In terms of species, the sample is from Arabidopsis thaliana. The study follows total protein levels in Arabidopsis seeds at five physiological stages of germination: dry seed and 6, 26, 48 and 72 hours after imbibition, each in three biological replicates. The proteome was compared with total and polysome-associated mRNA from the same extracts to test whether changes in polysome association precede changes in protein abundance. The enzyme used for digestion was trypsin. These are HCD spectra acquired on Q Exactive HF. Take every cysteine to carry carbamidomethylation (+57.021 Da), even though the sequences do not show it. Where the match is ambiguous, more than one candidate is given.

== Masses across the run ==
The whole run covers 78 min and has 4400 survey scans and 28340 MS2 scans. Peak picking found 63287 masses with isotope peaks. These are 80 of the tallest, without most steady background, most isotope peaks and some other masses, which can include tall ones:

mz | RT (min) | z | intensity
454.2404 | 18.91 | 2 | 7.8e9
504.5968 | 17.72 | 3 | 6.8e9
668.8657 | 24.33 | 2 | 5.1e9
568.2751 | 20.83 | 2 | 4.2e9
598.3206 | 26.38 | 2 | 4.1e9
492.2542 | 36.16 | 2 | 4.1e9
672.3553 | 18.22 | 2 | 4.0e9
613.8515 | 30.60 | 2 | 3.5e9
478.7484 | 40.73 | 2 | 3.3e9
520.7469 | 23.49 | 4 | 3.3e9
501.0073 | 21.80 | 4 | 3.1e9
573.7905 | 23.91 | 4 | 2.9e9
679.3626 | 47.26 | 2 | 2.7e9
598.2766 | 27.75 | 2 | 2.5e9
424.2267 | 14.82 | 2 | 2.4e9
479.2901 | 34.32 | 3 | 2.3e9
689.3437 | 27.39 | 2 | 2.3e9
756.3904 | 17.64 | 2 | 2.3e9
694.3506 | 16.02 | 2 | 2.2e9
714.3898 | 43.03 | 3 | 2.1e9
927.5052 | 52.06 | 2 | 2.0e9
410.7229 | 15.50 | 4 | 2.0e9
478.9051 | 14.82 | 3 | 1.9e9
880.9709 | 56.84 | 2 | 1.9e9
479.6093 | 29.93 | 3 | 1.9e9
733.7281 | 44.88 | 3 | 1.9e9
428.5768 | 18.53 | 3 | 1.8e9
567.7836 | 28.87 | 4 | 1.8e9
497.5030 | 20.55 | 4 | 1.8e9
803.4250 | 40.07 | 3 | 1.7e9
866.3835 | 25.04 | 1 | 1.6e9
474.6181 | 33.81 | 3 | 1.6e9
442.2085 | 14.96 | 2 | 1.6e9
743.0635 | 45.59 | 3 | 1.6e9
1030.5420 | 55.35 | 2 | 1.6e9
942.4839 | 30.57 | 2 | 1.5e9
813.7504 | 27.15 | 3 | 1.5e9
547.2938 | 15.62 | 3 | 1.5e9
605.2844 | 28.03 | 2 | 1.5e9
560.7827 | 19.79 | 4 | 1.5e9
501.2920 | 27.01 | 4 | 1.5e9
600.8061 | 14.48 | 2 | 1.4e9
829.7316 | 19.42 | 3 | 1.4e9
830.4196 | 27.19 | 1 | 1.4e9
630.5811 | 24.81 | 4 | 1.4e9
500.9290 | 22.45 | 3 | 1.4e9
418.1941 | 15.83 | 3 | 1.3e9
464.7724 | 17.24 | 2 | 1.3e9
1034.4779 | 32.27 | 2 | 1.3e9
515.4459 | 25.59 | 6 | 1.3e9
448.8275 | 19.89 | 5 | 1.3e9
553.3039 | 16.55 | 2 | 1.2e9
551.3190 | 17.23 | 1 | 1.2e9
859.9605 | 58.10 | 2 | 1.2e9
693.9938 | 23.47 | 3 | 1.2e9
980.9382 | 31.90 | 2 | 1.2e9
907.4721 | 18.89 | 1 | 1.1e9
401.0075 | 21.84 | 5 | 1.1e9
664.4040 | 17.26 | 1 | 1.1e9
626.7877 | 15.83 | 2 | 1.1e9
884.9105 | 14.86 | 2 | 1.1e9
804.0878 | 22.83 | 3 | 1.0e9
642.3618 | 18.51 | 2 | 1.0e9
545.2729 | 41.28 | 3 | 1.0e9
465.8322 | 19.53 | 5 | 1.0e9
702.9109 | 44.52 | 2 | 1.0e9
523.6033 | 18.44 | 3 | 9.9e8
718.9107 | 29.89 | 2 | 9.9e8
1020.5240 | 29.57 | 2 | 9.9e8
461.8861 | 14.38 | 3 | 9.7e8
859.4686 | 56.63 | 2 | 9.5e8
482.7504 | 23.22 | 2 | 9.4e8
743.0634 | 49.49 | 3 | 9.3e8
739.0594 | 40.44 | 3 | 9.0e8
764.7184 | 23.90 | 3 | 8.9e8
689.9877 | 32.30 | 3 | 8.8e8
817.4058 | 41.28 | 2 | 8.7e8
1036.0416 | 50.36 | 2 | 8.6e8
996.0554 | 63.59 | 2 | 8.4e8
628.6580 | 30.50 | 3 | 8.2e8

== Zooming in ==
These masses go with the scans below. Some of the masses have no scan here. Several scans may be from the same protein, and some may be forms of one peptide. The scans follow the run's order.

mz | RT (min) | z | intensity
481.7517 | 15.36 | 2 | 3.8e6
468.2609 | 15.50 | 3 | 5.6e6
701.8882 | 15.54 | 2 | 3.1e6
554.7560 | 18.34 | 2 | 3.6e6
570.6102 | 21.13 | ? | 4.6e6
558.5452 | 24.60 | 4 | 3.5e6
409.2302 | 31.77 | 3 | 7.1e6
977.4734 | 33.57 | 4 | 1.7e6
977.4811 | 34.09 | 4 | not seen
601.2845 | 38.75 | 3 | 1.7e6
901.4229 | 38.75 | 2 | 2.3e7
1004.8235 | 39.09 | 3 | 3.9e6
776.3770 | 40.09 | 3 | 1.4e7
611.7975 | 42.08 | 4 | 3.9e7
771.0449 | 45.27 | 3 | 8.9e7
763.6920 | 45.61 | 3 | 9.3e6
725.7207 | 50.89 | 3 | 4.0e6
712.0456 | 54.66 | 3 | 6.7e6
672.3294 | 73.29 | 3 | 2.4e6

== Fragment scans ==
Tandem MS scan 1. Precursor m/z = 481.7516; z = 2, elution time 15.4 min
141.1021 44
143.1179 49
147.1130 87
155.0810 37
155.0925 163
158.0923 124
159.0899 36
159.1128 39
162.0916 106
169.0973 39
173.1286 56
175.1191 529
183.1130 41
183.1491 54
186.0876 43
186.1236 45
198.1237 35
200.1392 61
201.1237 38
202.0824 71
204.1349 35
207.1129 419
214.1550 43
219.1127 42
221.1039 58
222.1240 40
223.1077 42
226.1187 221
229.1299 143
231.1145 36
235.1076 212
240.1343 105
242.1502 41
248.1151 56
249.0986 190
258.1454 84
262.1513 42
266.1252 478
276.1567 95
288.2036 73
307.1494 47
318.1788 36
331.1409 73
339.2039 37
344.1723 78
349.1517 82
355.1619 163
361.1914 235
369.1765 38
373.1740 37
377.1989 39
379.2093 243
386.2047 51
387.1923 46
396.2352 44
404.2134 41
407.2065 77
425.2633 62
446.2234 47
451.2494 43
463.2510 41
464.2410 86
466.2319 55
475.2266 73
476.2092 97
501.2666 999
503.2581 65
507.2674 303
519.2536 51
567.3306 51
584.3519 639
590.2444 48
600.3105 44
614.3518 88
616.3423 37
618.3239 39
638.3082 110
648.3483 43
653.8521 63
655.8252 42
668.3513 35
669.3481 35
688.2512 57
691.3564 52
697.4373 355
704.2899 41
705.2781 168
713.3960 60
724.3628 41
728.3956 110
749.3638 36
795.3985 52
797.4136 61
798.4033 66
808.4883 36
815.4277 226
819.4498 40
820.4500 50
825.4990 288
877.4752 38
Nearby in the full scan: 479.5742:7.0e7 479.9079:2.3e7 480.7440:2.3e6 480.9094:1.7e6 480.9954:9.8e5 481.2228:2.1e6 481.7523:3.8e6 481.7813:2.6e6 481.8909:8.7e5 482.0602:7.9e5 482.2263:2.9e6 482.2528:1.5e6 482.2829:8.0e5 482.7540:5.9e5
Fragment annotation: [(147.1130, "y1"), (276.1567, "y2"), (404.2134, "y3"), (501.2666, "y4"), (614.3518, "y5"), (728.3956, "y6"), (815.4277, "y7"), (235.1076, "b2"), (349.1517, "b3"), (258.1454, "y2-H2O"), (386.2047, "y3-H2O"), (387.1923, "y3-NH3"), (797.4136, "y7-H2O"), (798.4033, "y7-NH3"), (331.1409, "b3-H2O"), (207.1129, "a2"), (339.2039, "internal IPQ"), (355.1619, "internal PQE")]
Leading candidate: FSNIPQEK [99%]
Protein: Aldo-keto reductase family 4 member C8 (AKR4C8, O80944)
Probably co-isolated: HQIPGLAAR, charge 2, m/z 481.78; its peaks: y1 175.1191, b2 266.1252, b3 379.2093, y6 584.3519, y7 697.4373, y8 825.4990

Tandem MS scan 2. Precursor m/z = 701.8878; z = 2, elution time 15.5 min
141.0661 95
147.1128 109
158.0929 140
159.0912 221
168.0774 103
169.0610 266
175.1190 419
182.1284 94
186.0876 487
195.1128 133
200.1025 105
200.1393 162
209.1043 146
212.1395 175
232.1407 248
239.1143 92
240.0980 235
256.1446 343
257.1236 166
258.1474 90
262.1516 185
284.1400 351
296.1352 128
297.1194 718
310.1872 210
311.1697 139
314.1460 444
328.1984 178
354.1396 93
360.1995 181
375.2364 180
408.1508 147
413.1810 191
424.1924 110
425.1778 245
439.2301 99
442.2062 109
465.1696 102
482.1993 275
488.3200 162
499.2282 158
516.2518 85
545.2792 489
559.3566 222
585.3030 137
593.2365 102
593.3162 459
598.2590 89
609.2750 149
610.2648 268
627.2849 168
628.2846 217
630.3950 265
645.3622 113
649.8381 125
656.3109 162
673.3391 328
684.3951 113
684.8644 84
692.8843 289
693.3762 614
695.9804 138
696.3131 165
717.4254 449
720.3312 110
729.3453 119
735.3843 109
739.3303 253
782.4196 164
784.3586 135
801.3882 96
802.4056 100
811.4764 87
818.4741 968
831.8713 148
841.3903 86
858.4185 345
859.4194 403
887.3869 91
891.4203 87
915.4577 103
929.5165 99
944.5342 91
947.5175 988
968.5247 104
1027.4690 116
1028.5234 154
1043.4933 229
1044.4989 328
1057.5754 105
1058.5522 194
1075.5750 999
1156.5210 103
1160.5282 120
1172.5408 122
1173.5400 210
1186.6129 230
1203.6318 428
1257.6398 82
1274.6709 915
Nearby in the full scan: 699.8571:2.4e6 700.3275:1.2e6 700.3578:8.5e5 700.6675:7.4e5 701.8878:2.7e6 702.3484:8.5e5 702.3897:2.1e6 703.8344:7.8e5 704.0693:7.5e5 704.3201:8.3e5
Fragment annotation: [(175.1190, "y1"), (262.1516, "y2"), (375.2364, "y3"), (488.3200, "y4"), (559.3566, "y5"), (630.3950, "y6"), (717.4254, "y7"), (818.4741, "y8"), (947.5175, "y9"), (1075.5750, "y10"), (1203.6318, "y11"), (1274.6709, "y12"), (200.1393, "b2"), (328.1984, "b3"), (585.3030, "b5"), (915.4577, "b9"), (158.0929, "y1-NH3"), (1058.5522, "y10-NH3"), (1186.6129, "y11-NH3"), (593.3162, "y11-H2O++"), (1257.6398, "y12-NH3"), (182.1284, "b2-H2O"), (310.1872, "b3-H2O"), (311.1697, "b3-NH3"), (439.2301, "b4-NH3"), (692.8843, "precursor-H2O++"), (693.3762, "precursor-NH3++"), (200.1025, "internal AQ"), (257.1236, "internal QQ")]
Leading candidate: KAQQETSAALLSR [99%]
Protein: AT3G11930 protein (At3g11930, B9DG73)

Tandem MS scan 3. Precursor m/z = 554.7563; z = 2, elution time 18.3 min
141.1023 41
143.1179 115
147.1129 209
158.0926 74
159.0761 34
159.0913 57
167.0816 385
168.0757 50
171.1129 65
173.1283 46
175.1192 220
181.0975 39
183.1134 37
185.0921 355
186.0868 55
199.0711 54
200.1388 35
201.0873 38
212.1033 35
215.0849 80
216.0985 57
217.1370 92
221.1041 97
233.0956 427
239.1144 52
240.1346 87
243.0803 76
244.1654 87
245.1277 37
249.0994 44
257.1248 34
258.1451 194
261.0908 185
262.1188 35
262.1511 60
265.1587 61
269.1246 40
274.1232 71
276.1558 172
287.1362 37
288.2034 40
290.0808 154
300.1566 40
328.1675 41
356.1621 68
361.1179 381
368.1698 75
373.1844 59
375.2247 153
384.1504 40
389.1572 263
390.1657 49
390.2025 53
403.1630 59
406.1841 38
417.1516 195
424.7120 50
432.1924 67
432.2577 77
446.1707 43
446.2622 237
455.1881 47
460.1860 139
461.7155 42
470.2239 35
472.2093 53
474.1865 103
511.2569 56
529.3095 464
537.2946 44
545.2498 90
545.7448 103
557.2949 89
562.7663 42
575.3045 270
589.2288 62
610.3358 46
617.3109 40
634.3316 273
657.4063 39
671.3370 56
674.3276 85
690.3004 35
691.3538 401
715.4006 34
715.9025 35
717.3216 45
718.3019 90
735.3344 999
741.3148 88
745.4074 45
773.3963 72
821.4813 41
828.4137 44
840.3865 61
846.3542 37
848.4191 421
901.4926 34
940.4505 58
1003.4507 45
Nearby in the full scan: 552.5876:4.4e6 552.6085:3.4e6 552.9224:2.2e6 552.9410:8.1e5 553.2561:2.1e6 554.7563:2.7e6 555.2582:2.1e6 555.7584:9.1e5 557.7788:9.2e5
Fragment annotation: [(147.1129, "y1"), (276.1558, "y2"), (375.2247, "y3"), (446.2622, "y4"), (575.3045, "y5"), (735.3344, "y6"), (368.1698, "y6++"), (848.4191, "y7"), (424.7120, "y7++"), (261.0908, "b2"), (258.1451, "y2-H2O"), (557.2949, "y5-H2O"), (717.3216, "y6-H2O"), (718.3019, "y6-NH3"), (243.0803, "b2-H2O"), (356.1621, "b3-H2O"), (233.0956, "a2"), (545.7448, "precursor-H2O++"), (300.1566, "internal EAV"), (361.1179, "internal CEA"), (403.1630, "internal ICE"), (460.1860, "internal CEAV")]
Leading candidate: EMICEAVEK [99%]
Protein: AT3G11930 protein (At3g11930, B9DG73)

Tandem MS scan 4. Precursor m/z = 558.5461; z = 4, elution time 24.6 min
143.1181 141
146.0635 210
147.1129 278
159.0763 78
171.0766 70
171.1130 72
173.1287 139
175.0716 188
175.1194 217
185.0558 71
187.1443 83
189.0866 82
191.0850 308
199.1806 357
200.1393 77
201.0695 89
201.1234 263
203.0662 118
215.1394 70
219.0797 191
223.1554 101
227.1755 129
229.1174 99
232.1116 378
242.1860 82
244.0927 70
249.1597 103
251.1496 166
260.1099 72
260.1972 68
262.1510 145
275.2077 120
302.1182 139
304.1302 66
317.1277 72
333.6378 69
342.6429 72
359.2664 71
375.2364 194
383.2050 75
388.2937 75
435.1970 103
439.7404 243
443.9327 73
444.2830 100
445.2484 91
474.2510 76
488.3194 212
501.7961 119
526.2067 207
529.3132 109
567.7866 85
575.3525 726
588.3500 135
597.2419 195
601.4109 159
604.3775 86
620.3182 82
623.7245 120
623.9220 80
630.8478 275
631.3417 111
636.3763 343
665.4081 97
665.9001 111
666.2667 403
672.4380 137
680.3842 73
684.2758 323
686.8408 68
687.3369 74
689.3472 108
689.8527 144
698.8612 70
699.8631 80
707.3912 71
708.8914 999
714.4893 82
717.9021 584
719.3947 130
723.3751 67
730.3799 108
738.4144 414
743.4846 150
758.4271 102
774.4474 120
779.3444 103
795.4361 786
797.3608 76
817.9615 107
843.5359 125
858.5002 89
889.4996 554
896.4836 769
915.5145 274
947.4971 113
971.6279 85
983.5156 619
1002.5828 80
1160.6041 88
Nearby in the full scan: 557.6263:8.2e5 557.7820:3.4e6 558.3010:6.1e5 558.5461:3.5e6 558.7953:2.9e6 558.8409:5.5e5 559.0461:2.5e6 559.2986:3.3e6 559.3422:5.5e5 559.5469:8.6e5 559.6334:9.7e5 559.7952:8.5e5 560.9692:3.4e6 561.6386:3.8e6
Fragment annotation: [(147.1129, "y1"), (275.2077, "y2"), (388.2937, "y3"), (601.4109, "y6"), (714.4893, "y7"), (843.5359, "y8"), (971.6279, "y9"), (636.3763, "y12++"), (717.9021, "y13++"), (774.4474, "y14++"), (817.9615, "y15++"), (251.1496, "b2"), (526.2067, "b4"), (597.2419, "b5"), (684.2758, "b6"), (342.6429, "b6++"), (797.3608, "b7"), (708.8914, "y13-H2O++"), (666.2667, "b6-H2O"), (333.6378, "b6-H2O++"), (779.3444, "b7-H2O"), (223.1554, "a2")]
Leading candidate: HIDCASIYGNEKEIGGVLKK [99%]
Protein: Aldo-keto reductase family 4 member C8 (AKR4C8, O80944)

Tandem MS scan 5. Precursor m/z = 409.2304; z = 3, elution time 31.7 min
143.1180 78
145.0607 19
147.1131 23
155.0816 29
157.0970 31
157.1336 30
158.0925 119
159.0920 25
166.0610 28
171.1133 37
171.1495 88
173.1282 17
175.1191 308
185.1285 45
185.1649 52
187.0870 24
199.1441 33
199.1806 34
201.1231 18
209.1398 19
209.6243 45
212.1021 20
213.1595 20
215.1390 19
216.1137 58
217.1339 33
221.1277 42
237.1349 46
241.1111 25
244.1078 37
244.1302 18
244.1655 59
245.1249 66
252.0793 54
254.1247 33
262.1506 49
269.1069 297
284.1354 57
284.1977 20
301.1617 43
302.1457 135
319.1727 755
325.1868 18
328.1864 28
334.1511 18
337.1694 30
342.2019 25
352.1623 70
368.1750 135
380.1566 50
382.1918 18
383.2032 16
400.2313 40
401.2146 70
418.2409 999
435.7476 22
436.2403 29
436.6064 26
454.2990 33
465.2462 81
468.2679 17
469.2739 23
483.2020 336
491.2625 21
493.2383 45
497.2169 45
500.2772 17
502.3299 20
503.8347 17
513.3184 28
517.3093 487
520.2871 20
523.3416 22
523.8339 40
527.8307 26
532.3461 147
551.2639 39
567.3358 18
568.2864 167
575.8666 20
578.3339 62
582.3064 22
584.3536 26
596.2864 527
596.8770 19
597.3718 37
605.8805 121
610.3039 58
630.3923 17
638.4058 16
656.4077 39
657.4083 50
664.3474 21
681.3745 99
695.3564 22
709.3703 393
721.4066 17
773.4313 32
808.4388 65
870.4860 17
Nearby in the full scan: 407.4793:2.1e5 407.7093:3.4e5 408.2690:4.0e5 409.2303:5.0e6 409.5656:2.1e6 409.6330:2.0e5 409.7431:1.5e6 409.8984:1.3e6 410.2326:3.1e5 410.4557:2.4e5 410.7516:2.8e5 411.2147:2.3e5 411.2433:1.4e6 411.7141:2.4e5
Fragment annotation: [(175.1191, "y1"), (262.1506, "y2"), (319.1727, "y3"), (418.2409, "y4"), (209.6243, "y4++"), (517.3093, "y5"), (630.3923, "y6"), (269.1069, "b2"), (368.1750, "b3"), (483.2020, "b4"), (596.2864, "b5"), (709.3703, "b6"), (808.4388, "b7"), (158.0925, "y1-NH3"), (245.1249, "y2-NH3"), (301.1617, "y3-H2O"), (302.1457, "y3-NH3"), (400.2313, "y4-H2O"), (401.2146, "y4-NH3"), (241.1111, "a2"), (681.3745, "a6"), (145.0607, "internal GS"), (157.0970, "internal VG"), (171.1495, "internal VV-CO"), (185.1649, "internal LV-CO"), (199.1441, "internal VV"), (209.1398, "internal HV-CO"), (213.1595, "internal LV"), (237.1349, "internal HV"), (244.1302, "internal VGS"), (328.1864, "internal VDL"), (342.2019, "internal DLL"), (352.1623, "internal HVD"), (465.2462, "internal HVDL")]
Leading candidate: MHVDLLVVGSR [99%]
Protein: AT3G11930 protein (At3g11930, B9DG73)

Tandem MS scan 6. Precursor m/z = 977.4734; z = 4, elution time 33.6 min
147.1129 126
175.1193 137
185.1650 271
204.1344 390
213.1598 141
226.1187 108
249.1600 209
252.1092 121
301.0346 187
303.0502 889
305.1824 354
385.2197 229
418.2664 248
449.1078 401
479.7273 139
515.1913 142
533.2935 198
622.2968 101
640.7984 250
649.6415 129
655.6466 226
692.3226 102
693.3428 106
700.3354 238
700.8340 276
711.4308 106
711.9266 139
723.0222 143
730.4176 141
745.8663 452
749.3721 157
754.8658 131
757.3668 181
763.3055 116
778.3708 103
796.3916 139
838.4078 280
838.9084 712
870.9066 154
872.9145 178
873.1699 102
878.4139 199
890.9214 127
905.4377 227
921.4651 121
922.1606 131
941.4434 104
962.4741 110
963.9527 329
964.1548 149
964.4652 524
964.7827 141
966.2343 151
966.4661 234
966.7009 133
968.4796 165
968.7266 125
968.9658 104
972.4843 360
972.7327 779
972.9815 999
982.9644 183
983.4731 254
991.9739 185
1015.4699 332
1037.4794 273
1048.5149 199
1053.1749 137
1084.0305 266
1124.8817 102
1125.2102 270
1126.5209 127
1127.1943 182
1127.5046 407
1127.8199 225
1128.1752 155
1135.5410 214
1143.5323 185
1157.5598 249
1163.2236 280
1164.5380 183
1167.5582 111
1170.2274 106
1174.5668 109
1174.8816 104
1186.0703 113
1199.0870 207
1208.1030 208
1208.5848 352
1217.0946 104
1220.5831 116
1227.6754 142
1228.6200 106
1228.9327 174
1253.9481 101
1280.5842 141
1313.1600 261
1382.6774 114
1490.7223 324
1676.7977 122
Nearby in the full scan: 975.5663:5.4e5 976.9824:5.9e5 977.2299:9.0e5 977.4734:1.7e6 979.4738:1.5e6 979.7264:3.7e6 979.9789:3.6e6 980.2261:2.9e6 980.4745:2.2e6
Fragment annotation: [(147.1129, "y1"), (204.1344, "y2"), (305.1824, "y3"), (418.2664, "y4"), (533.2935, "y5"), (749.3721, "y7"), (878.4139, "y8"), (1015.4699, "y9"), (1143.5323, "y10"), (1280.5842, "y11"), (640.7984, "y11++"), (1490.7223, "y13"), (745.8663, "y13++"), (796.3916, "y14++"), (905.4377, "y16++"), (1199.0870, "y22++"), (385.2197, "b3"), (754.8658, "b12++"), (890.9214, "b15++"), (941.4434, "b16++"), (991.9739, "b17++"), (1048.5149, "b18++"), (1084.0305, "b19++"), (723.0222, "b19+++"), (1157.5598, "b20++"), (1208.1030, "b21++"), (1313.1600, "b23++"), (921.4651, "b24+++"), (964.1548, "b25+++"), (1124.8817, "b29+++"), (1163.2236, "b30+++"), (982.9644, "b17-H2O++"), (972.4843, "precursor-H2O++++"), (972.7327, "precursor-NH3++++"), (972.9815, "precursor-NH3++++ 13C"), (983.4731, "b17-H2O++ 13C"), (1125.2102, "b29+++ 13C")]
Leading candidate: RLDESHRWGELESGQTTIAFTPLHQHETDDLTGK via the M+2 peak [99%]
Protein: DSI-1VOC (At1g07645, A0A178W443)

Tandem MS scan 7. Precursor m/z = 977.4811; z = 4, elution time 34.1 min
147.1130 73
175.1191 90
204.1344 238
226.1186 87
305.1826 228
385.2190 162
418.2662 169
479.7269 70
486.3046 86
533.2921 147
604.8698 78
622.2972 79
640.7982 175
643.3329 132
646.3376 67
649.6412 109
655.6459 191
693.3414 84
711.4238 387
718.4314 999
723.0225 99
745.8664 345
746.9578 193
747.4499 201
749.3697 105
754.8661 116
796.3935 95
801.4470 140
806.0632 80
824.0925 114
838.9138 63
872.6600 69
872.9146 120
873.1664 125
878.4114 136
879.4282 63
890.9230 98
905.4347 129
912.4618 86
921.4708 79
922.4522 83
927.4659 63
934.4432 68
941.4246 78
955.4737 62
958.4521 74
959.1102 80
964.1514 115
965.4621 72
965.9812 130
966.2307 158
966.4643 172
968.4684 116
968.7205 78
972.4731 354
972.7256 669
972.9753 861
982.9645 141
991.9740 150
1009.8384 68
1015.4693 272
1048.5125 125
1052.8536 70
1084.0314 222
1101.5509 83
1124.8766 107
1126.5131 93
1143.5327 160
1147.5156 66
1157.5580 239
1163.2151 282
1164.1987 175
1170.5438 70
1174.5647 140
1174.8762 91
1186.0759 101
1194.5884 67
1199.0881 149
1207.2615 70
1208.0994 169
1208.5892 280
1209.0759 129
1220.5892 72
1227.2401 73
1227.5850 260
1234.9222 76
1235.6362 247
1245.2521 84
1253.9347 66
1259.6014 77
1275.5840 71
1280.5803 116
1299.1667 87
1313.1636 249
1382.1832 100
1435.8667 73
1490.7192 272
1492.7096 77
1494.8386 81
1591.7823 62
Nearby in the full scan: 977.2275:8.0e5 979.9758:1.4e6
Fragment annotation: [(147.1130, "y1"), (204.1344, "y2"), (305.1826, "y3"), (418.2662, "y4"), (533.2921, "y5"), (749.3697, "y7"), (878.4114, "y8"), (1015.4693, "y9"), (1143.5327, "y10"), (1280.5803, "y11"), (640.7982, "y11++"), (1490.7192, "y13"), (745.8664, "y13++"), (1591.7823, "y14"), (796.3935, "y14++"), (905.4347, "y16++"), (1199.0881, "y22++"), (385.2190, "b3"), (754.8661, "b12++"), (890.9230, "b15++"), (991.9740, "b17++"), (1048.5125, "b18++"), (1084.0314, "b19++"), (723.0225, "b19+++"), (1157.5580, "b20++"), (1208.0994, "b21++"), (1313.1636, "b23++"), (921.4708, "b24+++"), (964.1514, "b25+++"), (1009.8384, "b26+++"), (1052.8536, "b27+++"), (1124.8766, "b29+++"), (1163.2151, "b30+++"), (1126.5131, "y10-NH3"), (982.9645, "b17-H2O++"), (972.4731, "precursor-H2O++++"), (972.7256, "precursor-NH3++++"), (972.9753, "precursor-NH3++++ 13C")]
Leading candidate: RLDESHRWGELESGQTTIAFTPLHQHETDDLTGK via the M+2 peak [99%]
Protein: DSI-1VOC (At1g07645, A0A178W443)

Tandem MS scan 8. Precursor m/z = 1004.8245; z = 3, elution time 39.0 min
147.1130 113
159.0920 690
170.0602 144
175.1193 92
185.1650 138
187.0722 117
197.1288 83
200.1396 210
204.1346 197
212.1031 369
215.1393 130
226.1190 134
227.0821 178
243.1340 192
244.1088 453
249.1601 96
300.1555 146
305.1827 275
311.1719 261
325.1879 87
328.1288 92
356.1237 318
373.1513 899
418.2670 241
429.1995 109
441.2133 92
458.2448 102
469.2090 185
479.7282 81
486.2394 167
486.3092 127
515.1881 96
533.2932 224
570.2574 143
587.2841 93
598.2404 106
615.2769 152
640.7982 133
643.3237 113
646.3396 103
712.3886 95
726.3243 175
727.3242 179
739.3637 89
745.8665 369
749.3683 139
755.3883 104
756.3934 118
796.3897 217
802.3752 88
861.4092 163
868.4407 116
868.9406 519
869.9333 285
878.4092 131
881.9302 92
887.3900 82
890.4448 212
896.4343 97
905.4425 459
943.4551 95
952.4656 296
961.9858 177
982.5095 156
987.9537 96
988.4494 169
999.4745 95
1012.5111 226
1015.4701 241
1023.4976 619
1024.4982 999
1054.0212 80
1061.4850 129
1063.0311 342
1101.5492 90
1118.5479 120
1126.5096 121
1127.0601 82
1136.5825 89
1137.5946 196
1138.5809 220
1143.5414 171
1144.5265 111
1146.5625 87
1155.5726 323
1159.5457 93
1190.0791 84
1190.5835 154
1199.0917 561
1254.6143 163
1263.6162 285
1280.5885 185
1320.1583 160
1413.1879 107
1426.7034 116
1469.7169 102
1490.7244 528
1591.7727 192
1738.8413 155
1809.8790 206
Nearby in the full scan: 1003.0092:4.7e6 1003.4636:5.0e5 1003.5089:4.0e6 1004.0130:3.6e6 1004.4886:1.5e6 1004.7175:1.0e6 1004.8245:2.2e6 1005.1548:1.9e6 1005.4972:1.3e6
Fragment annotation: [(147.1130, "y1"), (204.1346, "y2"), (305.1827, "y3"), (418.2670, "y4"), (533.2932, "y5"), (749.3683, "y7"), (878.4092, "y8"), (1015.4701, "y9"), (1280.5885, "y11"), (640.7982, "y11++"), (1490.7244, "y13"), (745.8665, "y13++"), (1591.7727, "y14"), (796.3897, "y14++"), (1738.8413, "y15"), (1809.8790, "y16"), (905.4425, "y16++"), (961.9858, "y17++"), (1012.5111, "y18++"), (1063.0311, "y19++"), (1127.0601, "y20++"), (1155.5726, "y21++"), (1199.0917, "y22++"), (1263.6162, "y23++"), (1320.1583, "y24++"), (1413.1879, "y26++"), (244.1088, "b2"), (373.1513, "b3"), (486.2394, "b4"), (615.2769, "b5"), (887.3900, "b8"), (1126.5096, "y10-NH3"), (861.4092, "y15-NH3++"), (896.4343, "y16-H2O++"), (1054.0212, "y19-H2O++"), (1118.5479, "y20-NH3++"), (1146.5625, "y21-H2O++"), (1190.0791, "y22-H2O++"), (1190.5835, "y22-NH3++"), (1254.6143, "y23-H2O++"), (587.2841, "a5"), (187.0722, "internal GE"), (197.1288, "internal TI-H2O"), (215.1393, "internal TI"), (243.1340, "internal EL"), (300.1555, "internal GEL"), (429.1995, "internal GELE"), (159.0920, "imm(W)")]
Leading candidate: WGELESGQTTIAFTPLHQHETDDLTGK via the M+1 peak [99%]
Protein: DSI-1VOC (At1g07645, A0A178W443)

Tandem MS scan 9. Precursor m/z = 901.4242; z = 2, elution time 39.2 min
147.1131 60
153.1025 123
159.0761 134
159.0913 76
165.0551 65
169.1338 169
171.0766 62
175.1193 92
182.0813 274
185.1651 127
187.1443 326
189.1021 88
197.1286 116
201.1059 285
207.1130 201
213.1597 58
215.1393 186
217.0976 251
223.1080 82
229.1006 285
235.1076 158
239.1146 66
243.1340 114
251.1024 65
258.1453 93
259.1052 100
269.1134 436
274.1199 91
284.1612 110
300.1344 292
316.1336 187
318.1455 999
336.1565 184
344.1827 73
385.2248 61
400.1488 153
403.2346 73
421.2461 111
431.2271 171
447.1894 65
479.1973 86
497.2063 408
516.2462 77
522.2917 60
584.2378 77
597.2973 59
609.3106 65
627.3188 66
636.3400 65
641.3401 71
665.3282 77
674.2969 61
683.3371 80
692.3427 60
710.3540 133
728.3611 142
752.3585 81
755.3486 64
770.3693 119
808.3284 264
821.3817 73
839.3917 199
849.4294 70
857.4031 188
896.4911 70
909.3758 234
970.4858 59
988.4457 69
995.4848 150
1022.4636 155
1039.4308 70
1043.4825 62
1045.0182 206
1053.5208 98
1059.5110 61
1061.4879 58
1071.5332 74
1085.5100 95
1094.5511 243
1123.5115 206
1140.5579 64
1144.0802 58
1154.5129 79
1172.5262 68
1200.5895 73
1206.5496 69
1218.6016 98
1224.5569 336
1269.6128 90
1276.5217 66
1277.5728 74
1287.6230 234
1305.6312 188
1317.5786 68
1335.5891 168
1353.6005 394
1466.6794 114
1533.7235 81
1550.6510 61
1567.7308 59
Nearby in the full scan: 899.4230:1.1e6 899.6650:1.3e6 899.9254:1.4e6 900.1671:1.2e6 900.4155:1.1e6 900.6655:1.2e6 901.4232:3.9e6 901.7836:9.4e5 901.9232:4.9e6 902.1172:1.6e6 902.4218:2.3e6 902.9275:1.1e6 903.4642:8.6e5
Fragment annotation: [(182.0813, "y1"), (269.1134, "y2"), (497.2063, "y4"), (584.2378, "y5"), (808.3284, "y7"), (909.3758, "y8"), (1022.4636, "y9"), (1123.5115, "y10"), (1224.5569, "y11"), (1353.6005, "y12"), (1466.6794, "y13"), (1567.7308, "y14"), (235.1076, "b2"), (336.1565, "b3"), (1218.6016, "b11"), (1305.6312, "b12"), (1533.7235, "b14"), (251.1024, "y2-H2O"), (479.1973, "y4-H2O"), (1206.5496, "y11-H2O"), (1335.5891, "y12-H2O"), (217.0976, "b2-H2O"), (318.1455, "b3-H2O"), (431.2271, "b4-H2O"), (1200.5895, "b11-H2O"), (1287.6230, "b12-H2O"), (207.1130, "a2"), (187.1443, "internal TI-CO"), (197.1286, "internal TI-H2O"), (201.1059, "internal PM-CO"), (215.1393, "internal TI"), (229.1006, "internal PM"), (239.1146, "internal TH"), (243.1340, "internal IE"), (316.1336, "internal SPM"), (344.1827, "internal TIE")]
Leading candidate: FSTIETTLTHSSPMSY [99%]
Protein: 12S seed storage protein CRB (CRB, P15456)

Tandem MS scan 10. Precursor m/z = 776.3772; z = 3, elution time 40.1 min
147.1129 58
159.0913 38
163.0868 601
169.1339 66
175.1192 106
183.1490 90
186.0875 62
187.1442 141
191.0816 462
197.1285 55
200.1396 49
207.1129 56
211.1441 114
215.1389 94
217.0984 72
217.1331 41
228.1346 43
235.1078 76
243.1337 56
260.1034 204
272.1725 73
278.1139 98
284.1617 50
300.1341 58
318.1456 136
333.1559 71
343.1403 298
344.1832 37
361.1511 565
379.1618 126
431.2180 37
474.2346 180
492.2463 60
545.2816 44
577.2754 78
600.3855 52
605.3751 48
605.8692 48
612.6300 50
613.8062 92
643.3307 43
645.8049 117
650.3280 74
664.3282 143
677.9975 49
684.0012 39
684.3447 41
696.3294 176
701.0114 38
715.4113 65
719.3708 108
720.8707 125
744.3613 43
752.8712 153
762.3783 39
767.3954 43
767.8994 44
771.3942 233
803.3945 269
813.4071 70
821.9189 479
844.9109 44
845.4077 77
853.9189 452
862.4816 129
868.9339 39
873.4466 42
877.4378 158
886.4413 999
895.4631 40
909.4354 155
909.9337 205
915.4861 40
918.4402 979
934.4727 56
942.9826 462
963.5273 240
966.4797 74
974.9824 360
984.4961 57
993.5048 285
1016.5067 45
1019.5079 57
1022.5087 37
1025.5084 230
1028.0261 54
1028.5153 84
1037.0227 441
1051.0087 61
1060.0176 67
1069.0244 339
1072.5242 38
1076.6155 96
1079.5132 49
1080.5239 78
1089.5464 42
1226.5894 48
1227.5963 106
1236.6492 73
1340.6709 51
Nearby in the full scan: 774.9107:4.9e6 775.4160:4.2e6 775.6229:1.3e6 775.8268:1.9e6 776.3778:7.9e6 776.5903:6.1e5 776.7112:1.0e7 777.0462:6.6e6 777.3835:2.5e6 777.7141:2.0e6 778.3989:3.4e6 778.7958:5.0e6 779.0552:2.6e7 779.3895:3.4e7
Fragment annotation: [(175.1192, "y1"), (272.1725, "y2"), (577.2754, "y10++"), (645.8049, "y11++"), (696.3294, "y12++"), (752.8712, "y13++"), (803.3945, "y14++"), (853.9189, "y15++"), (918.4402, "y16++"), (974.9824, "y17++"), (650.3280, "y17+++"), (1025.5084, "y18++"), (1069.0244, "y19++"), (191.0816, "b1"), (278.1139, "b2"), (379.1618, "b3"), (492.2463, "b4"), (915.4861, "y8-CH4SO"), (1089.5464, "y10-CH4SO"), (613.8062, "y11-CH4SO++"), (664.3282, "y12-CH4SO++"), (720.8707, "y13-CH4SO++"), (744.3613, "y13-NH3++"), (771.3942, "y14-CH4SO++"), (821.9189, "y15-CH4SO++"), (844.9109, "y15-H2O++"), (845.4077, "y15-NH3++"), (886.4413, "y16-CH4SO++"), (909.4354, "y16-H2O++"), (909.9337, "y16-NH3++"), (942.9826, "y17-CH4SO++"), (993.5048, "y18-CH4SO++"), (1016.5067, "y18-H2O++"), (1037.0227, "y19-CH4SO++"), (1060.0176, "y19-H2O++"), (260.1034, "b2-H2O"), (361.1511, "b3-H2O"), (474.2346, "b4-H2O"), (1019.5079, "b9-H2O"), (163.0868, "a1"), (187.1442, "internal TI-CO"), (197.1285, "internal TI-H2O"), (215.1389, "internal TI"), (243.1337, "internal IE"), (344.1832, "internal TIE")]
Leading candidate: (carb)-FSTIETTLTHSSPM(ox)SYGRPR [90%]
Protein: 12S seed storage protein CRB (CRB, P15456)

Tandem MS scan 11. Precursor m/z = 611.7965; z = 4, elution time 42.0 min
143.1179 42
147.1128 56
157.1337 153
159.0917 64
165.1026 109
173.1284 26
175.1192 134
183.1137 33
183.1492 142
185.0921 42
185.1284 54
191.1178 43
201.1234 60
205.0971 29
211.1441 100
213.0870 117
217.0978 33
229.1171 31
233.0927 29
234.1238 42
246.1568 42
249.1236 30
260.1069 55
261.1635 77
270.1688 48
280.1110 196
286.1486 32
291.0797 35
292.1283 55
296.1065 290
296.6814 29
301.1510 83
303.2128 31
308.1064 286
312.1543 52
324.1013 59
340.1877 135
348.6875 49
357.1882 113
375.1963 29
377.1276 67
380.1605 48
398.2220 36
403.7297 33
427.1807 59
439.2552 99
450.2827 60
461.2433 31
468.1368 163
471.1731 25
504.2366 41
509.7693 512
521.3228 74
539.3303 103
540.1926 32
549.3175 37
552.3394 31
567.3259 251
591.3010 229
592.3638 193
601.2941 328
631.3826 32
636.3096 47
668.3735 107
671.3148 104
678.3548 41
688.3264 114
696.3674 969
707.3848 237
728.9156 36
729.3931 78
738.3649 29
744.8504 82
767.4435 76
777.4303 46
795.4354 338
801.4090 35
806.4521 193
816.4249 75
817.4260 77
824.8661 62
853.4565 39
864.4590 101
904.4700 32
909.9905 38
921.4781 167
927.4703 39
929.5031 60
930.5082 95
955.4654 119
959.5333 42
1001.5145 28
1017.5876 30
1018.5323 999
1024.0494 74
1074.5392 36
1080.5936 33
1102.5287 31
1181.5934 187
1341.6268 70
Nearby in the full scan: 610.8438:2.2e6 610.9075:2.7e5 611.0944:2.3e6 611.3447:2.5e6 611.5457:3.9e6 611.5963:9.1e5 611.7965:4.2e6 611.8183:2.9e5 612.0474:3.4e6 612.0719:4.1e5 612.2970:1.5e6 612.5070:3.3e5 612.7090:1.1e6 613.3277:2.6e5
Fragment annotation: [(175.1192, "y1"), (303.2128, "y2"), (450.2827, "y3"), (521.3228, "y4"), (261.1635, "y4++"), (296.6814, "y5++"), (707.3848, "y6"), (806.4521, "y7"), (403.7297, "y7++"), (921.4781, "y8"), (461.2433, "y8++"), (1018.5323, "y9"), (509.7693, "y9++"), (1181.5934, "y10"), (591.3010, "y10++"), (1341.6268, "y11"), (671.3148, "y11++"), (744.8504, "y12++"), (824.8661, "y13++"), (286.1486, "b2"), (357.1882, "b3"), (567.3259, "b5"), (696.3674, "b6"), (348.6875, "b6++"), (795.4354, "b7"), (398.2220, "b7++"), (955.4654, "b8"), (1102.5287, "b9"), (1001.5145, "y9-NH3"), (549.3175, "b5-H2O"), (678.3548, "b6-H2O"), (777.4303, "b7-H2O"), (539.3303, "a5"), (668.3735, "a6"), (767.4435, "a7"), (927.4703, "a8"), (1074.5392, "a9"), (183.1492, "internal PI-CO"), (185.0921, "internal PD-CO"), (201.1234, "internal EV-CO"), (211.1441, "internal PI"), (213.0870, "internal PD"), (229.1171, "internal EV"), (260.1069, "internal VC"), (280.1110, "internal CF-CO"), (296.1065, "internal CY-CO"), (308.1064, "internal CF"), (312.1543, "internal PDV"), (324.1013, "internal CY"), (340.1877, "internal PIE"), (427.1807, "internal PDVD"), (439.2552, "internal PIEV"), (468.1368, "internal CFC"), (471.1731, "internal FCY")]
Leading candidate: ERAPIEVCFCYPDVDAAFKR via the M+1 peak [99%]
Protein: DSI-1VOC (At1g07645, A0A178W443)

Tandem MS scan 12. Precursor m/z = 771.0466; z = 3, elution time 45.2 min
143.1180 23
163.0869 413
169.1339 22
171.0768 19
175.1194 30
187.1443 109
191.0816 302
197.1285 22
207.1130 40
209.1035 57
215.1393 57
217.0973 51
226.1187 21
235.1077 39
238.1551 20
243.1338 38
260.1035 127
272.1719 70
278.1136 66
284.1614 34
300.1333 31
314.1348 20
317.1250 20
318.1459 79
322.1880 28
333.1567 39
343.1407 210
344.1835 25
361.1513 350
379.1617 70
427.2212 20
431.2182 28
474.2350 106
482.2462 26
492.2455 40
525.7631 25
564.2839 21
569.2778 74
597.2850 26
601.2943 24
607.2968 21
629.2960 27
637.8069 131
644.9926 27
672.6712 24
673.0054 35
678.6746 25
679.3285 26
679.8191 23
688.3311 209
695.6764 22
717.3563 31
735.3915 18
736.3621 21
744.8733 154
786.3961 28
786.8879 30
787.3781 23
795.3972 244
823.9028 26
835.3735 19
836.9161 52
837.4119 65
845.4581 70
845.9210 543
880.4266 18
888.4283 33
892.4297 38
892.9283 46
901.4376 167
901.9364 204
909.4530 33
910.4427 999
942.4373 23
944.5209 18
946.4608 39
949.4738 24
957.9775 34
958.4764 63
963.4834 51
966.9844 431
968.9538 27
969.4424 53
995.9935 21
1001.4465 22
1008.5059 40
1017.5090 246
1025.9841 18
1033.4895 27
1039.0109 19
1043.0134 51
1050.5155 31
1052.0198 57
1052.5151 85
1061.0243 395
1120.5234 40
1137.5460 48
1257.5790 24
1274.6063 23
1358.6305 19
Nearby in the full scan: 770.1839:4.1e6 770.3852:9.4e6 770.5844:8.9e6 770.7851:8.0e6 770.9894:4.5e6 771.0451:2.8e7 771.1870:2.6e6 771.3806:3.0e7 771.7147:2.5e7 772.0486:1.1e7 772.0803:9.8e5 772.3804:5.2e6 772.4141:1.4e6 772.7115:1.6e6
Compared with scan 10, the neutral mass is about 15.99 Da lighter. Recurring here: scan 10's b1, b2, b3, b4, y1 and y2. Shifted by that mass, divided by the ion's charge: that scan's y10++ to 569.2778, y11++ to 637.8069, y12++ to 688.3311, y13++ to 744.8733, y14++ to 795.3972.
Fragment annotation: [(175.1194, "y1"), (272.1719, "y2"), (735.3915, "y6"), (963.4834, "y8"), (482.2462, "y8++"), (1050.5155, "y9"), (525.7631, "y9++"), (1137.5460, "y10"), (569.2778, "y10++"), (1274.6063, "y11"), (637.8069, "y11++"), (688.3311, "y12++"), (744.8733, "y13++"), (795.3972, "y14++"), (845.9210, "y15++"), (910.4427, "y16++"), (966.9844, "y17++"), (644.9926, "y17+++"), (1017.5090, "y18++"), (678.6746, "y18+++"), (1061.0243, "y19++"), (191.0816, "b1"), (278.1136, "b2"), (379.1617, "b3"), (492.2455, "b4"), (942.4373, "b17++"), (946.4608, "y8-NH3"), (1033.4895, "y9-NH3"), (1120.5234, "y10-NH3"), (1257.5790, "y11-NH3"), (629.2960, "y11-NH3++"), (1358.6305, "y12-NH3"), (679.3285, "y12-H2O++"), (679.8191, "y12-NH3++"), (736.3621, "y13-NH3++"), (786.3961, "y14-H2O++"), (786.8879, "y14-NH3++"), (836.9161, "y15-H2O++"), (837.4119, "y15-NH3++"), (901.4376, "y16-H2O++"), (901.9364, "y16-NH3++"), (957.9775, "y17-H2O++"), (958.4764, "y17-NH3++"), (1008.5059, "y18-H2O++"), (1052.0198, "y19-H2O++"), (1052.5151, "y19-NH3++"), (260.1035, "b2-H2O"), (361.1513, "b3-H2O"), (474.2350, "b4-H2O"), (163.0869, "a1"), (187.1443, "internal TI-CO"), (197.1285, "internal TI-H2O"), (215.1393, "internal TI"), (243.1338, "internal IE"), (344.1835, "internal TIE")]
Leading candidate: (carb)-FSTIETTLTHSSPMSYGRPR [90%]
Protein: 12S seed storage protein CRB (CRB, P15456)

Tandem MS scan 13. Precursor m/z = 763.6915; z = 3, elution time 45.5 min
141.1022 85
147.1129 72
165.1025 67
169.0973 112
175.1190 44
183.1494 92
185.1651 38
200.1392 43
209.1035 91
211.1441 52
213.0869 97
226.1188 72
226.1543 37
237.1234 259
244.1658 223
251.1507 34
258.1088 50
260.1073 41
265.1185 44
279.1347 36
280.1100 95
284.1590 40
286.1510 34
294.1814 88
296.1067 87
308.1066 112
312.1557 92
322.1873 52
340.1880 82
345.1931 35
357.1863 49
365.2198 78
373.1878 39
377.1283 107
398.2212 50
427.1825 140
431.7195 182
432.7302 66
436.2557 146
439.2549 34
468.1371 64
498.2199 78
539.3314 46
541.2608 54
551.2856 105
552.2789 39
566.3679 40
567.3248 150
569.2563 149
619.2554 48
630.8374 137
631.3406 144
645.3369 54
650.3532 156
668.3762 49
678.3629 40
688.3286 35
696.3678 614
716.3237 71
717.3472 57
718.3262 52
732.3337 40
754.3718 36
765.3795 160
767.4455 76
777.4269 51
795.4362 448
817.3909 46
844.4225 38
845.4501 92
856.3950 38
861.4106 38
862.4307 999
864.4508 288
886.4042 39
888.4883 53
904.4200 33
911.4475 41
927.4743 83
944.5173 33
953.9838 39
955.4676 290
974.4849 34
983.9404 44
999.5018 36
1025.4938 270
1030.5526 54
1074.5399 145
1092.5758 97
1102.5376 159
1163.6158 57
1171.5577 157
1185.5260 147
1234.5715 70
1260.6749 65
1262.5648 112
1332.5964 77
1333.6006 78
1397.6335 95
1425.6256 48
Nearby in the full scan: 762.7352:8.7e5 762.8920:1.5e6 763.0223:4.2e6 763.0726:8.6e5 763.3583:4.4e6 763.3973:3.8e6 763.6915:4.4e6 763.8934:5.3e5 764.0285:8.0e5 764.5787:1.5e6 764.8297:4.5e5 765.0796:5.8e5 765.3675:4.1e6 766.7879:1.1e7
Fragment annotation: [(147.1129, "y1"), (294.1814, "y2"), (365.2198, "y3"), (436.2557, "y4"), (551.2856, "y5"), (650.3532, "y6"), (765.3795, "y7"), (862.4307, "y8"), (431.7195, "y8++"), (1025.4938, "y9"), (1185.5260, "y10"), (1332.5964, "y11"), (286.1510, "b2"), (357.1863, "b3"), (567.3248, "b5"), (696.3678, "b6"), (795.4362, "b7"), (398.2212, "b7++"), (955.4676, "b8"), (1102.5376, "b9"), (1262.5648, "b10"), (1425.6256, "b11"), (844.4225, "y8-H2O"), (678.3629, "b6-H2O"), (777.4269, "b7-H2O"), (539.3314, "a5"), (668.3762, "a6"), (767.4455, "a7"), (927.4743, "a8"), (1074.5399, "a9"), (1234.5715, "a10"), (1397.6335, "a11"), (141.1022, "internal AP-CO"), (169.0973, "internal AP"), (183.1494, "internal PI-CO"), (211.1441, "internal PI"), (213.0869, "internal PD"), (258.1088, "internal DAA"), (260.1073, "internal VC"), (280.1100, "internal CF-CO"), (308.1066, "internal CF"), (312.1557, "internal PDV"), (340.1880, "internal PIE"), (427.1825, "internal PDVD"), (439.2549, "internal PIEV"), (468.1371, "internal CFC"), (498.2199, "internal PDVDA"), (569.2563, "internal PDVDAA"), (1333.6006, "y11 13C")]
Leading candidate: ERAPIEVCFCYPDVDAAFK via the M+2 peak [99%]
Protein: DSI-1VOC (At1g07645, A0A178W443)

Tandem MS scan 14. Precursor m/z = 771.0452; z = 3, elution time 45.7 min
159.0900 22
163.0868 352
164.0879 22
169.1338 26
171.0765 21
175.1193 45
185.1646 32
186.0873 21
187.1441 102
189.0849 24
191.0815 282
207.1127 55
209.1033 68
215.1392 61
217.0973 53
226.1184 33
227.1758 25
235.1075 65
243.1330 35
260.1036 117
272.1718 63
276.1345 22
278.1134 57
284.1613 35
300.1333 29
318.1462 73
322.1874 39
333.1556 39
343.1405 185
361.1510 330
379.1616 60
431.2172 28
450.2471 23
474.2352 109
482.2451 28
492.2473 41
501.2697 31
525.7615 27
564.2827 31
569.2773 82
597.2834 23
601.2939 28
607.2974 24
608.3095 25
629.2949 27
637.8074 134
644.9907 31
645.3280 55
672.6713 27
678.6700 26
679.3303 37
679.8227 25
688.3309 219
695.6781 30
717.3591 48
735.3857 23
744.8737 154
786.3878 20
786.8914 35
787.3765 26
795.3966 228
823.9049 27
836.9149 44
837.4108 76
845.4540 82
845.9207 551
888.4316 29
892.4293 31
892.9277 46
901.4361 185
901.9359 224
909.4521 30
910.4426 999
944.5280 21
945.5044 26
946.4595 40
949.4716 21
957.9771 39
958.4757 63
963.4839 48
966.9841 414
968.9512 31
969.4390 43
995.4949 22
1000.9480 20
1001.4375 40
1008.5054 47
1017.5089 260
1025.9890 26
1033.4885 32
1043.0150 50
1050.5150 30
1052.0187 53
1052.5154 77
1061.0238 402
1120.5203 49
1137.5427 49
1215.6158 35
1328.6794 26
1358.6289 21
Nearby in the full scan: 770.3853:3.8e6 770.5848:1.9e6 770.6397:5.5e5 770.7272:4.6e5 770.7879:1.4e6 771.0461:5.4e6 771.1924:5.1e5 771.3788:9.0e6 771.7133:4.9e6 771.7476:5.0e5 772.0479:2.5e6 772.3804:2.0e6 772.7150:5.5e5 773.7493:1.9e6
The same precursor as scan 12. The peaks in common include that scan's y14++, y15++, y16++, y17++, y17+++, y18++, y18+++ and y19++.
Fragment annotation: [(175.1193, "y1"), (272.1718, "y2"), (735.3857, "y6"), (963.4839, "y8"), (482.2451, "y8++"), (1050.5150, "y9"), (525.7615, "y9++"), (1137.5427, "y10"), (569.2773, "y10++"), (637.8074, "y11++"), (688.3309, "y12++"), (744.8737, "y13++"), (795.3966, "y14++"), (845.9207, "y15++"), (910.4426, "y16++"), (966.9841, "y17++"), (644.9907, "y17+++"), (1017.5089, "y18++"), (678.6700, "y18+++"), (1061.0238, "y19++"), (191.0815, "b1"), (278.1134, "b2"), (379.1616, "b3"), (492.2473, "b4"), (946.4595, "y8-NH3"), (1033.4885, "y9-NH3"), (1120.5203, "y10-NH3"), (629.2949, "y11-NH3++"), (1358.6289, "y12-NH3"), (679.3303, "y12-H2O++"), (679.8227, "y12-NH3++"), (786.3878, "y14-H2O++"), (836.9149, "y15-H2O++"), (837.4108, "y15-NH3++"), (901.4361, "y16-H2O++"), (901.9359, "y16-NH3++"), (957.9771, "y17-H2O++"), (958.4757, "y17-NH3++"), (1008.5054, "y18-H2O++"), (1052.0187, "y19-H2O++"), (1052.5154, "y19-NH3++"), (260.1036, "b2-H2O"), (361.1510, "b3-H2O"), (474.2352, "b4-H2O"), (163.0868, "a1"), (187.1441, "internal TI-CO"), (215.1392, "internal TI"), (243.1330, "internal IE"), (431.2172, "internal STIE"), (164.0879, "a1 13C"), (645.3280, "y17+++ 13C"), (786.8914, "y14-H2O++ 13C")]
Leading candidate: (carb)-FSTIETTLTHSSPMSYGRPR [90%]
Protein: 12S seed storage protein CRB (CRB, P15456)

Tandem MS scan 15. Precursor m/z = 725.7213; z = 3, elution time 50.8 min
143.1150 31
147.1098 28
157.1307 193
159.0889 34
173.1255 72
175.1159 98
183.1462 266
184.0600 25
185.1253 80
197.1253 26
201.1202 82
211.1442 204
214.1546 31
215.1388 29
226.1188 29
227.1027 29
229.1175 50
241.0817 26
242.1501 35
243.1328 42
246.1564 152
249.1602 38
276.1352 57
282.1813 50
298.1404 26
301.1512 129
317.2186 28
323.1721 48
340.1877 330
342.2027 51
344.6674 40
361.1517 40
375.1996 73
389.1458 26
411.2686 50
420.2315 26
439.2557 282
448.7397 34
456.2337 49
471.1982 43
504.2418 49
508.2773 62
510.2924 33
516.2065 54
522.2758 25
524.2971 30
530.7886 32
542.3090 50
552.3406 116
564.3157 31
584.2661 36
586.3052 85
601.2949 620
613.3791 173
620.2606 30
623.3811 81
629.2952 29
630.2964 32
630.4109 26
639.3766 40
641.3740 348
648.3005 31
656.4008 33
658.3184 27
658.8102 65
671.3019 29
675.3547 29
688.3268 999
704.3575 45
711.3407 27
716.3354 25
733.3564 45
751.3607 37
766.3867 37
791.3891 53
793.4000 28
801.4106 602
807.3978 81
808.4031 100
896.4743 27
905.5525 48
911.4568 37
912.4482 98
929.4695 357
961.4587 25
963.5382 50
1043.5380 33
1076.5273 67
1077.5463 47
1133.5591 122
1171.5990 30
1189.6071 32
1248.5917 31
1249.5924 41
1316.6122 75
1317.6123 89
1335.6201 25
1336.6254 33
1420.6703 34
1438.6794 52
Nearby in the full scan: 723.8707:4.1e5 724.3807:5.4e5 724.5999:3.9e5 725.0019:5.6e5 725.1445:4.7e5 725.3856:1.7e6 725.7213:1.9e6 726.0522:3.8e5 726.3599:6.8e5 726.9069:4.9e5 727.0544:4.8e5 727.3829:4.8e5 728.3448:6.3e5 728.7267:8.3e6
Fragment annotation: no ion series assigned
Leading candidate: unknown

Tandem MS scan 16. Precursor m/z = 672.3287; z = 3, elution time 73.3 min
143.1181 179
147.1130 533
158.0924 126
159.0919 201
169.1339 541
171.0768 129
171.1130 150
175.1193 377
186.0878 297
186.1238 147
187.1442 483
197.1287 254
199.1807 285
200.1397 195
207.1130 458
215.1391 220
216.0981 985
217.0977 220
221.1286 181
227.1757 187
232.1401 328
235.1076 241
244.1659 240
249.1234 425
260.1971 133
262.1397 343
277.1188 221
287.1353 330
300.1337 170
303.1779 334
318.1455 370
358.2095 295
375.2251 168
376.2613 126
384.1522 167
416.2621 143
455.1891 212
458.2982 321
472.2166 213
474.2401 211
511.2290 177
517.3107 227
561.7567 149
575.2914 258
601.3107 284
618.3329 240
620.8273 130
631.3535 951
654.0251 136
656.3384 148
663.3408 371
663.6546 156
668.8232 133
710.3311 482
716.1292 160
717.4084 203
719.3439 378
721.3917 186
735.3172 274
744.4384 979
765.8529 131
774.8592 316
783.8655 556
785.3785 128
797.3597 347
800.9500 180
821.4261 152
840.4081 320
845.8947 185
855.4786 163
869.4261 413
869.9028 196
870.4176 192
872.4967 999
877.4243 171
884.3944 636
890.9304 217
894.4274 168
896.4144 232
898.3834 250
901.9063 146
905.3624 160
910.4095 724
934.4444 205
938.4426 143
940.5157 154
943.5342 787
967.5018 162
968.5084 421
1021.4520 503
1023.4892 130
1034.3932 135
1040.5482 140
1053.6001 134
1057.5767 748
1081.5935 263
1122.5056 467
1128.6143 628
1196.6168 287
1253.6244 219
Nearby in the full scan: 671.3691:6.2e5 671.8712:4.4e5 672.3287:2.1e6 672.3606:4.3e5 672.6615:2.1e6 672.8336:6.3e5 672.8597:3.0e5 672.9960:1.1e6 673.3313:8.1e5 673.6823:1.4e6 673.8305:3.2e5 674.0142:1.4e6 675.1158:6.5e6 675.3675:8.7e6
Against scan 9, this peptide measures about 213.13 Da heavier. The peaks in common include scan 9's b2. Shifted by that mass: scan 9's y4 to 710.3311 (y6 here), y5 to 797.3597 (y7 here), y7 to 1021.4520 (y9 here), y8 to 1122.5056 (y10 here).
Fragment annotation: [(175.1193, "y1"), (232.1401, "y2"), (710.3311, "y6"), (797.3597, "y7"), (884.3944, "y8"), (1021.4520, "y9"), (511.2290, "y9++"), (1122.5056, "y10"), (561.7567, "y10++"), (668.8232, "y12++"), (719.3439, "y13++"), (783.8655, "y14++"), (840.4081, "y15++"), (890.9304, "y16++"), (934.4444, "y17++"), (235.1076, "b2"), (158.0924, "y1-NH3"), (774.8592, "y14-H2O++"), (217.0977, "b2-H2O"), (318.1455, "b3-H2O"), (207.1130, "a2")]
Leading candidate: FSTIETTLTHSSPMSYGR [99%]
Protein: 12S seed storage protein CRB (CRB, P15456)

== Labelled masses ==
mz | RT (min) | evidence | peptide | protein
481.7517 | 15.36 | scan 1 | FSNIPQEK | AKR4C8
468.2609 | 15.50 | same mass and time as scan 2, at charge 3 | KAQQETSAALLSR | AT3G11930 protein (B9DG73)
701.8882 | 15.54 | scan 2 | KAQQETSAALLSR | AT3G11930 protein (B9DG73)
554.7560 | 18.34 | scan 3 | EMICEAVEK | AT3G11930 protein (B9DG73)
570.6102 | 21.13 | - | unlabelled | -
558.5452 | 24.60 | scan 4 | HIDCASIYGNEKEIGGVLKK | AKR4C8
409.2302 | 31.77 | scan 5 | MHVDLLVVGSR | AT3G11930 protein (B9DG73)
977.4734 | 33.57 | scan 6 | RLDESHRWGELESGQTTIAFTPLHQHETDDLTGK via the M+2 peak | DSI-1VOC (A0A178W443)
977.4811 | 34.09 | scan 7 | RLDESHRWGELESGQTTIAFTPLHQHETDDLTGK via the M+2 peak | DSI-1VOC (A0A178W443)
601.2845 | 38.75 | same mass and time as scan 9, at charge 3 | FSTIETTLTHSSPMSY | CRB
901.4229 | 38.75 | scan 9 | FSTIETTLTHSSPMSY | CRB
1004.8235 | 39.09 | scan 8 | WGELESGQTTIAFTPLHQHETDDLTGK via the M+1 peak | DSI-1VOC (A0A178W443)
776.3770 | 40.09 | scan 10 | (carb)-FSTIETTLTHSSPM(ox)SYGRPR | CRB
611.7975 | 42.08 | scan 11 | ERAPIEVCFCYPDVDAAFKR via the M+1 peak | DSI-1VOC (A0A178W443)
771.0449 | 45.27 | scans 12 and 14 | (carb)-FSTIETTLTHSSPMSYGRPR | CRB
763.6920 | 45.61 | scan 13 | ERAPIEVCFCYPDVDAAFK via the M+2 peak | DSI-1VOC (A0A178W443)
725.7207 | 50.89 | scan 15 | unlabelled | -
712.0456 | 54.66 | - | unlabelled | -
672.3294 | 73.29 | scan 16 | FSTIETTLTHSSPMSYGR | CRB

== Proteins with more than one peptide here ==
- Scans 1 and 4: 2 peptides of Aldo-keto reductase family 4 member C8 (AKR4C8, O80944). These scans cover residues 41-60 and 278-285 of its 311 residues.
- Scans 2, 3 and 5: 3 peptides of AT3G11930 protein (At3g11930, B9DG73). These scans cover residues 110-122 and 145-164 of its 226 residues.
- Scans 6, 7, 8, 11 and 13: 4 peptides of DSI-1VOC (At1g07645, A0A178W443). These scans cover residues 37-70 and 79-98 of its 137 residues.
- Scans 9, 10, 12, 14 and 16: 3 peptides of 12S seed storage protein CRB (CRB, P15456). These scans cover residues 435-454 of its 455 residues.